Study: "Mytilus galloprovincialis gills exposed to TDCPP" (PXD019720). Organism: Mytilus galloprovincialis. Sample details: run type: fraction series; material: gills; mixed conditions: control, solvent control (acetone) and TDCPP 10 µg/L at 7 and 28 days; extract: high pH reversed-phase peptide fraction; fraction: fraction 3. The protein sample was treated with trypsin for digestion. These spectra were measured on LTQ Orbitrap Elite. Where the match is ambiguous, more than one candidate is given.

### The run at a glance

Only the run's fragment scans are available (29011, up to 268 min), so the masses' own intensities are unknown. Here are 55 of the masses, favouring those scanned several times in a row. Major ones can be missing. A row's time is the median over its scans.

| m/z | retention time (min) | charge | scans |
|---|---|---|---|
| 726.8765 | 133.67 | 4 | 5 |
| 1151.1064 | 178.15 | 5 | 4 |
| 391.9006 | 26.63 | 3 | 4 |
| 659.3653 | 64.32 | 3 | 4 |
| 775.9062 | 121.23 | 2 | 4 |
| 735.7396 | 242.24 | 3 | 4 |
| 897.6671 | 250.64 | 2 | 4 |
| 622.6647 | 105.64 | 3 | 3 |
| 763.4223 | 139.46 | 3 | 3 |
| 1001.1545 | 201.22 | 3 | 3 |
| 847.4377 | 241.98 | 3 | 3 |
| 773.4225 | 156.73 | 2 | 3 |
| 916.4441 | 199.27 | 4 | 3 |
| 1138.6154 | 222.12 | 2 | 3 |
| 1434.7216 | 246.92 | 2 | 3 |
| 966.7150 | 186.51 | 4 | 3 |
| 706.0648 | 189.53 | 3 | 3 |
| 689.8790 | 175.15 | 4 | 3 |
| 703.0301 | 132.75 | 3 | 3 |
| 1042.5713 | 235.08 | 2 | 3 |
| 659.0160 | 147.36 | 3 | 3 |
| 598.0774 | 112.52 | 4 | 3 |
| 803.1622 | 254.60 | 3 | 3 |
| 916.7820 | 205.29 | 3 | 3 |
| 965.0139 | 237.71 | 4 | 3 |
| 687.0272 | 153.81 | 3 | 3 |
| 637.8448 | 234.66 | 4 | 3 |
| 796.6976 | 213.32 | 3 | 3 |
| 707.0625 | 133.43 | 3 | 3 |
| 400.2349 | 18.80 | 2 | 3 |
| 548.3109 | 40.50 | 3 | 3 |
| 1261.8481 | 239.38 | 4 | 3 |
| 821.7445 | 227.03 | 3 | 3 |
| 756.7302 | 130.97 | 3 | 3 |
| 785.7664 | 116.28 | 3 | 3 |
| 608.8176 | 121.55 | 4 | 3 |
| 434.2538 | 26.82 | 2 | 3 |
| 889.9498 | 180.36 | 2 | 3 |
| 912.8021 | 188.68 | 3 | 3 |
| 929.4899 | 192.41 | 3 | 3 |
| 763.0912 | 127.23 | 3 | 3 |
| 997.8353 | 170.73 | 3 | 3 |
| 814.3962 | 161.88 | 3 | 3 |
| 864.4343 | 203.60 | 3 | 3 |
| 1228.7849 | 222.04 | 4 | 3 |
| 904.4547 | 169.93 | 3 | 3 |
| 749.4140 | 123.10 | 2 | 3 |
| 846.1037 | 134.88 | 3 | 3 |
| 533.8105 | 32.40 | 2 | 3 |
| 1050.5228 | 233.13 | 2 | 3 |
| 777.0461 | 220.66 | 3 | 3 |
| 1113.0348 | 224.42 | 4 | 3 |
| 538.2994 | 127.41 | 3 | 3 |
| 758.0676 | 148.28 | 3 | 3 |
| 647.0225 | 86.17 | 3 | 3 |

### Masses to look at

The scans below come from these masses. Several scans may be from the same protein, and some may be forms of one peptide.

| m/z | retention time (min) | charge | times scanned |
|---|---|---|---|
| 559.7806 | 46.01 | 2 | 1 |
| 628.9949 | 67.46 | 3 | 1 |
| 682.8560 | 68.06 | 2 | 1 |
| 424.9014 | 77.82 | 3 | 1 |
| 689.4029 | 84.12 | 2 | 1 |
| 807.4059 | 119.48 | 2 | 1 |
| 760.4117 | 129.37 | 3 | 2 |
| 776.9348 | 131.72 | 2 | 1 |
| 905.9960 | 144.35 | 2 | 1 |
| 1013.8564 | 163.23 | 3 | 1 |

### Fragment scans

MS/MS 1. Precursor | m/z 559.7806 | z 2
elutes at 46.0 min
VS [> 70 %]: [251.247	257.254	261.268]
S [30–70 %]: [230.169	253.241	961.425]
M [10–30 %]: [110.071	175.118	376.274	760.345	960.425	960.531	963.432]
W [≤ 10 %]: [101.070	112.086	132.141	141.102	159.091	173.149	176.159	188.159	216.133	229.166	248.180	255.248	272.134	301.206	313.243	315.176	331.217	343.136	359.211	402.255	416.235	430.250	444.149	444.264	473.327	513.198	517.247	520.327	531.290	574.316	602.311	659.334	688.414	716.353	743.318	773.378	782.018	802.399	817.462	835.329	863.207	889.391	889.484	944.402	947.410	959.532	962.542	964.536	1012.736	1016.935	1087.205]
Peptide: [TMT6plex]-EGWGGGGNR, 90%
Protein: Myosin I (MGAL_10B069192, A0A8B6C3L8)
Marked peaks: y(1) at 175.118, y(6) at 517.247, y(8) at 760.345, b(1) at 359.211, b(2) at 416.235, b(3) at 602.311, b(4) at 659.334, b(5) at 716.353, b(6) at 773.378, y(2)-NH3 at 272.134, y(8)-NH3 at 743.318, a(1) at 331.217, a(3) at 574.316, immonium R-NH3 at 112.086, immonium W at 159.091, intact tag at 230.169

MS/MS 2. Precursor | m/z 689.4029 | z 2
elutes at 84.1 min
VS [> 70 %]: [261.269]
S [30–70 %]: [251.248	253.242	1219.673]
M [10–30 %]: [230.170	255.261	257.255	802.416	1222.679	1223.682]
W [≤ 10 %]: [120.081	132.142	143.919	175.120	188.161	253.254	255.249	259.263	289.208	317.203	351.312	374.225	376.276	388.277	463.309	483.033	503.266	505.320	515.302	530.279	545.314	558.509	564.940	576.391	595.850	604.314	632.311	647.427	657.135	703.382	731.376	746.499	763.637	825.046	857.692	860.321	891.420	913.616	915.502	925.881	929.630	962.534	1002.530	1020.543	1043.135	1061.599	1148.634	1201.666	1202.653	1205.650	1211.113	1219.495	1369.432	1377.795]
Peptide: [TMT6plex]-SGEEVALSK[TMT6plex], 99%
Protein: Tetratricopeptide repeat protein 29 (MGAL_10B037325, A0A8B6CZ75)
Marked peaks: y(1) at 376.276, y(2) at 463.309, y(3) at 576.391, y(4) at 647.427, y(5) at 746.499, y(8) at 1061.599, b(1) at 317.203, b(2) at 374.225, b(3) at 503.266, b(4) at 632.311, b(5) at 731.376, b(6) at 802.416, b(7) at 915.502, b(8) at 1002.530, a(1) at 289.208, a(4) at 604.314, a(5) at 703.382, p at 1377.795, intact tag at 230.170

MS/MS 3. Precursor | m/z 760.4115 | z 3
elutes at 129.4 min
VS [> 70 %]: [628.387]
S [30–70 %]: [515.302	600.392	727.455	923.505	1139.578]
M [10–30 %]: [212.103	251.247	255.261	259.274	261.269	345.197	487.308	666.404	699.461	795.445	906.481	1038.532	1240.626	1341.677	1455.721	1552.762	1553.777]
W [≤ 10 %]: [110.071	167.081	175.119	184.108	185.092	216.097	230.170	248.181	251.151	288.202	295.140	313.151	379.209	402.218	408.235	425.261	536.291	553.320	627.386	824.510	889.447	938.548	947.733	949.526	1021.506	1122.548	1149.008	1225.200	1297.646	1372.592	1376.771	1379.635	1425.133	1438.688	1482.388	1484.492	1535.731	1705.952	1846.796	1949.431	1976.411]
Peptide: [TMT6plex]-N[Deamidated]GLLVPNTTTDQELQHIR, 99%
Protein: Eukaryotic translation initiation factor 6 (EIF6, A0A8B6BM32)
Marked peaks: y(1) at 175.119, y(2) at 288.202, y(3) at 425.261, y(4) at 553.320, y(5) at 666.404, y(6) at 795.445, y(7) at 923.505, y(8) at 1038.532, y(9) at 1139.578, y(10) at 1240.626, y(11) at 1341.677, y(12) at 1455.721, y(13) at 1552.762, b(1) at 345.197, b(2) at 402.218, b(3) at 515.302, b(4) at 628.387, b(5) at 727.455, b(6) at 824.510, b(7) at 938.548, y(3)-NH3 at 408.235, y(4)-NH3 at 536.291, y(7)-NH3 at 906.481, y(8)-NH3 at 1021.506, y(9)-NH3 at 1122.548, y(12)-NH3 at 1438.688, y(13)-NH3 at 1535.731, a(3) at 487.308, a(4) at 600.392, a(5) at 699.461, internal-PN-CO at 184.108, internal-PN at 212.103, internal-NT at 216.097, internal-HI at 251.151, internal-PNT-H2O at 295.140, internal-PNT at 313.151, internal-LQH at 379.209, immonium H at 110.071, intact tag at 230.170, y(13) isotope at 1553.777

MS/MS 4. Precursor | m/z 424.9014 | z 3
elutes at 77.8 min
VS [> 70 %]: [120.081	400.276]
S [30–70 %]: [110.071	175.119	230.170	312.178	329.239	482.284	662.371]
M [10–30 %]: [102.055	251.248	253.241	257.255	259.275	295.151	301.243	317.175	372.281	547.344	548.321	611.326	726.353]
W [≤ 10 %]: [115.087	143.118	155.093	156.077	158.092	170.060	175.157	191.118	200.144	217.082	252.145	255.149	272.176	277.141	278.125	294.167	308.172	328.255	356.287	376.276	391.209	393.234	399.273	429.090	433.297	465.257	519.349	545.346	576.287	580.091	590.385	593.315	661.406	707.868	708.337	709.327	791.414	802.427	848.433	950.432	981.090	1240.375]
Peptide: [TMT6plex]-VAFDEGIHR, 99%
Protein: Adenosine deaminase (MGAL_10B079906, A0A8B6FHJ8)
Marked peaks: y(1) at 175.119, y(2) at 312.178, y(4) at 482.284, y(5) at 611.326, y(6) at 726.353, b(1) at 329.239, b(2) at 400.276, b(3) at 547.344, b(4) at 662.371, b(5) at 791.414, b(6) at 848.433, y(1)-NH3 at 158.092, y(2)-H2O at 294.167, y(2)-NH3 at 295.151, y(4)-NH3 at 465.257, y(5)-H2O at 593.315, y(6)-H2O at 708.337, y(6)-NH3 at 709.327, a(1) at 301.243, a(2) at 372.281, a(3) at 519.349, internal-GIH at 308.172, immonium E at 102.055, immonium H at 110.071, immonium F at 120.081, intact tag at 230.170

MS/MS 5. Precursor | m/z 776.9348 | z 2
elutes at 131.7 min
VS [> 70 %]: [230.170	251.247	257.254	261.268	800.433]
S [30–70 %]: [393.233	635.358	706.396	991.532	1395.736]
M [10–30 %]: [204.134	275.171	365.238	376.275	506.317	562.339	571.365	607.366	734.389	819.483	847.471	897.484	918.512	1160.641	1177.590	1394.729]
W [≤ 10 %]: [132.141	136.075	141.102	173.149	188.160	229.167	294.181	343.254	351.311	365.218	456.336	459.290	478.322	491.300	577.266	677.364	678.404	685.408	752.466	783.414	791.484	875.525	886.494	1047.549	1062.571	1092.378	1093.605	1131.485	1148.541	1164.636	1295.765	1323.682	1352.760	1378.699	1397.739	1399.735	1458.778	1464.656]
Peptide: [TMT6plex]-YLEALGDADK[TMT6plex], 99%
Protein: Stress-induced-phosphoprotein 1 (MGAL_10B006565, A0A8B6HJH3)
Marked peaks: y(1) at 376.275, y(2) at 491.300, y(3) at 562.339, y(4) at 677.364, y(5) at 734.389, y(6) at 847.471, y(7) at 918.512, y(8) at 1047.549, y(9) at 1160.641, b(1) at 393.233, b(2) at 506.317, b(3) at 635.358, b(4) at 706.396, b(5) at 819.483, b(7) at 991.532, b(8) at 1062.571, b(9) at 1177.590, a(1) at 365.238, a(2) at 478.322, a(3) at 607.366, a(4) at 678.404, a(5) at 791.484, immonium Y at 136.075, intact tag at 230.170

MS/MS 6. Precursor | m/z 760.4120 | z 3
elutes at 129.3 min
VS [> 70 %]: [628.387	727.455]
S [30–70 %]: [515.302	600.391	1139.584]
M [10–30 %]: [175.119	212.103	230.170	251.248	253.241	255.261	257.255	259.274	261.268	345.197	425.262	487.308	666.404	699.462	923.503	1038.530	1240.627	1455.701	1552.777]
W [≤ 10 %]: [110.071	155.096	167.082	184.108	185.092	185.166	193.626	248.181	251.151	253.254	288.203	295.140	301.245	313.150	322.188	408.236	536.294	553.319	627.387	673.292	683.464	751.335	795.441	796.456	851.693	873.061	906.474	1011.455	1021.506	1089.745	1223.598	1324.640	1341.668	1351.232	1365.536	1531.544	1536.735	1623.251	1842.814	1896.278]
The same precursor as scan 3 and at about the same time. Recurring here: that scan's y(5), y(6), y(7), y(8), y(9), y(10), y(11) and y(13).
Peptide: [TMT6plex]-N[Deamidated]GLLVPNTTTDQELQHIR, 99%
Protein: Eukaryotic translation initiation factor 6 (EIF6, A0A8B6BM32)
Marked peaks: y(1) at 175.119, y(2) at 288.203, y(3) at 425.262, y(4) at 553.319, y(5) at 666.404, y(6) at 795.441, y(7) at 923.503, y(8) at 1038.530, y(9) at 1139.584, y(10) at 1240.627, y(11) at 1341.668, y(13) at 1552.777, b(1) at 345.197, b(3) at 515.302, b(4) at 628.387, b(5) at 727.455, y(3)-NH3 at 408.236, y(4)-NH3 at 536.294, y(7)-NH3 at 906.474, y(8)-NH3 at 1021.506, y(10)-NH3 at 1223.598, y(11)-NH3 at 1324.640, a(3) at 487.308, a(4) at 600.391, a(5) at 699.462, internal-PN-CO at 184.108, internal-PN at 212.103, internal-HI at 251.151, internal-PNT-H2O at 295.140, internal-PNT at 313.150, immonium H at 110.071, intact tag at 230.170

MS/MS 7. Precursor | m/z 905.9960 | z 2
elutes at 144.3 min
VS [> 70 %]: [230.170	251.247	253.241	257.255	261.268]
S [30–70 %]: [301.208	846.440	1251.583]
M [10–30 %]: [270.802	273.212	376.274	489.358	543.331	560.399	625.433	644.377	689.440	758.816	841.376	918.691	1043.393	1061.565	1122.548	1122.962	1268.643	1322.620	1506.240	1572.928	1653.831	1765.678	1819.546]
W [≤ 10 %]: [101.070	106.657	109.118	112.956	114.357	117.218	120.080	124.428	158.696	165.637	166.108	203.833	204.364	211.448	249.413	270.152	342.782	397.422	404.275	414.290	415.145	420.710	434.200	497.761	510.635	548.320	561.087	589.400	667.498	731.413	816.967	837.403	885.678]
Peptide: [TMT6plex]-ALETSDFEEAIK[TMT6plex], 99%
Protein: Stress-induced-phosphoprotein 1 (MGAL_10B006565, A0A8B6HJH3)
Marked peaks: y(1) at 376.274, y(2) at 489.358, y(3) at 560.399, y(4) at 689.440, y(9) at 1268.643, b(1) at 301.208, b(2) at 414.290, b(3) at 543.331, b(4) at 644.377, b(5) at 731.413, b(6) at 846.440, b(8) at 1122.548, b(9) at 1251.583, b(10) at 1322.620, a(1) at 273.212, immonium F at 120.080, intact tag at 230.170

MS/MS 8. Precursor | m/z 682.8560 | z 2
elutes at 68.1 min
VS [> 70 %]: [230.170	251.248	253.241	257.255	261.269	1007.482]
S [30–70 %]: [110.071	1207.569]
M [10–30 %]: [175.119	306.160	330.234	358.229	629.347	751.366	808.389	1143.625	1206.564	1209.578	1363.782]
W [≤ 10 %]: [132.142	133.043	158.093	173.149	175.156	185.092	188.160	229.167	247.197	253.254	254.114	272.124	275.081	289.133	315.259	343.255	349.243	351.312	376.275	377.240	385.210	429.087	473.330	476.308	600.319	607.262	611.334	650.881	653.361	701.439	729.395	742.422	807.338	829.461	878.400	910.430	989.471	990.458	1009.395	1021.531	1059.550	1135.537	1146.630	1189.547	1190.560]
Peptide: [TMT6plex]-QPSSISTEMR, 99%
Protein: Eukaryotic translation initiation factor 6 (EIF6, A0A8B6BM32)
Marked peaks: y(1) at 175.119, y(2) at 306.160, y(8) at 910.430, y(9) at 1007.482, b(1) at 358.229, b(4) at 629.347, b(5) at 742.422, b(6) at 829.461, b(8) at 1059.550, y(1)-NH3 at 158.093, y(2)-NH3 at 289.133, y(9)-H2O at 989.471, y(9)-NH3 at 990.458, b(4)-H2O at 611.334, a(1) at 330.234, internal-PSS-H2O at 254.114, internal-PSS at 272.124, internal-PSSI at 385.210, intact tag at 230.170

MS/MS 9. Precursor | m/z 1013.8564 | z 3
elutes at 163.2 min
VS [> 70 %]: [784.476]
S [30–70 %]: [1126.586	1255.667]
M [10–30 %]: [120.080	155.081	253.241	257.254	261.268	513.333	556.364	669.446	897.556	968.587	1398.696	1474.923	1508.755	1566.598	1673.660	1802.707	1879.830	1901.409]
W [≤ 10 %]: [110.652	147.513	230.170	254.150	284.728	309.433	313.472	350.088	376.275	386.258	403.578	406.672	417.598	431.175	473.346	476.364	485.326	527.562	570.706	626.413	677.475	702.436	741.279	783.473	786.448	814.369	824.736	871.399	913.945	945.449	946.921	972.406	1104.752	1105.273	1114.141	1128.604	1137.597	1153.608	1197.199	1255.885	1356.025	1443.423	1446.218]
Peptide: [TMT6plex]-GVVAIDIAGDDFEPGVEPNEC[Carbamidomethyl]LHK[TMT6plex], 99%
Protein: Adenosine deaminase (MGAL_10B079906, A0A8B6FHJ8)
Marked peaks: y(1) at 376.275, y(2) at 513.333, y(3) at 626.413, y(4) at 786.448, y(7) at 1126.586, y(11) at 1508.755, b(2) at 386.258, b(3) at 485.326, b(4) at 556.364, b(5) at 669.446, b(6) at 784.476, b(7) at 897.556, b(8) at 968.587, b(11) at 1255.667, internal-PG at 155.081, internal-PGV at 254.150, immonium F at 120.080, intact tag at 230.170

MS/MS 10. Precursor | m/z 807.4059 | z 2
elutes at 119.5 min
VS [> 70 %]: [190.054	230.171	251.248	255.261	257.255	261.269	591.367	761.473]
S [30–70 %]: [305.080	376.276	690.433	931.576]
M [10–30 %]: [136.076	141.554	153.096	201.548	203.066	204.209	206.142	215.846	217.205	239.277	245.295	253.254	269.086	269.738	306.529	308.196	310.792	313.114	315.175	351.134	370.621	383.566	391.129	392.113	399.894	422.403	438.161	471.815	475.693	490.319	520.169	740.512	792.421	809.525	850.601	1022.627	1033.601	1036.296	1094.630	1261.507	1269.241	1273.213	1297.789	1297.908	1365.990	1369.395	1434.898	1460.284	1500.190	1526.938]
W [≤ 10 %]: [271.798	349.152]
Peptide: [Acetyl]-M[Oxidation]DSQYGIAVTNK[TMT6plex], 99%
Protein: Plasminogen activator inhibitor 1 RNA-binding protein (MGAL_10B089879, A0A8B6ER32)
Marked peaks: y(1) at 376.276, y(2) at 490.319, y(3) at 591.367, y(4) at 690.433, y(5) at 761.473, y(7) at 931.576, y(8) at 1094.630, b(1) at 190.054, b(2) at 305.080, b(3) at 392.113, b(4) at 520.169, internal-QYG at 349.152, immonium Y at 136.076, intact tag at 230.171

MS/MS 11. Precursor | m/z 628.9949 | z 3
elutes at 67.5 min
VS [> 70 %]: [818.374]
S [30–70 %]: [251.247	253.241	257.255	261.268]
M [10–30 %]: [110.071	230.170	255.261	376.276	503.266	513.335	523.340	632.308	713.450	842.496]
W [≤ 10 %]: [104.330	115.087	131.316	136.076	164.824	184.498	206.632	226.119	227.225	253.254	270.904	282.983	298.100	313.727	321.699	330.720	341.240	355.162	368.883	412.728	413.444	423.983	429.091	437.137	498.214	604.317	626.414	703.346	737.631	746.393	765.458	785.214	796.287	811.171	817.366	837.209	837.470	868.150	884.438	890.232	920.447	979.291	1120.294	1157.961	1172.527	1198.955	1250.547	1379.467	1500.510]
Peptide: [TMT6plex]-GSEEADPQESLHK[TMT6plex], 99%
Protein: Mediator of RNA polymerase II transcription subunit 14 (MGAL_10B076769, A0A8B6BWL8)
Marked peaks: y(1) at 376.276, y(2) at 513.335, y(3) at 626.414, y(4) at 713.450, y(5) at 842.496, b(3) at 503.266, b(4) at 632.308, b(5) at 703.346, b(6) at 818.374, b(9) at 1172.527, a(4) at 604.317, internal-PQE at 355.162, immonium H at 110.071, intact tag at 230.170

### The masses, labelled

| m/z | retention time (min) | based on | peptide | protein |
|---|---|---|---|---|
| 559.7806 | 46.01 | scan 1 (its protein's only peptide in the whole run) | [TMT6plex]-EGWGGGGNR | Myosin I (A0A8B6C3L8) (rests on one peptide) |
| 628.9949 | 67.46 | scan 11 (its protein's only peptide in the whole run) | [TMT6plex]-GSEEADPQESLHK[TMT6plex] | Mediator of RNA polymerase II transcription subunit 14 (A0A8B6BWL8) (rests on one peptide) |
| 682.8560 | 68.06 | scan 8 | [TMT6plex]-QPSSISTEMR | EIF6 |
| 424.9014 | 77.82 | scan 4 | [TMT6plex]-VAFDEGIHR | Adenosine deaminase (A0A8B6FHJ8) |
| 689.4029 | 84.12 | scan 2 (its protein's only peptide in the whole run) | [TMT6plex]-SGEEVALSK[TMT6plex] | Tetratricopeptide repeat protein 29 (A0A8B6CZ75) (rests on one peptide) |
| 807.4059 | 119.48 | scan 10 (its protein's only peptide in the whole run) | [Acetyl]-M[Oxidation]DSQYGIAVTNK[TMT6plex] | Plasminogen activator inhibitor 1 RNA-binding protein (A0A8B6ER32) (rests on one peptide) |
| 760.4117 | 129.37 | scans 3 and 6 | [TMT6plex]-N[Deamidated]GLLVPNTTTDQELQHIR | EIF6 |
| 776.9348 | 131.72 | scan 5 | [TMT6plex]-YLEALGDADK[TMT6plex] | Stress-induced-phosphoprotein 1 (A0A8B6HJH3) |
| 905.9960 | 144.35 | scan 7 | [TMT6plex]-ALETSDFEEAIK[TMT6plex] | Stress-induced-phosphoprotein 1 (A0A8B6HJH3) |
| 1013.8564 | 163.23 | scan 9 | [TMT6plex]-GVVAIDIAGDDFEPGVEPNEC[Carbamidomethyl]LHK[TMT6plex] | Adenosine deaminase (A0A8B6FHJ8) |

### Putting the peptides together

- Scans 3, 6 and 8: 2 peptides of Eukaryotic translation initiation factor 6 (EIF6, A0A8B6BM32). These scans cover residues 68-85 and 228-237 of its 245 residues.
- Scans 4 and 9: 2 peptides of Adenosine deaminase (MGAL_10B079906, A0A8B6FHJ8). These scans cover residues 171-194 and 199-207 of its 927 residues.
- Scans 5 and 7: 2 peptides of Stress-induced-phosphoprotein 1 (MGAL_10B006565, A0A8B6HJH3). These scans cover residues 19-30 and 59-68 of its 557 residues.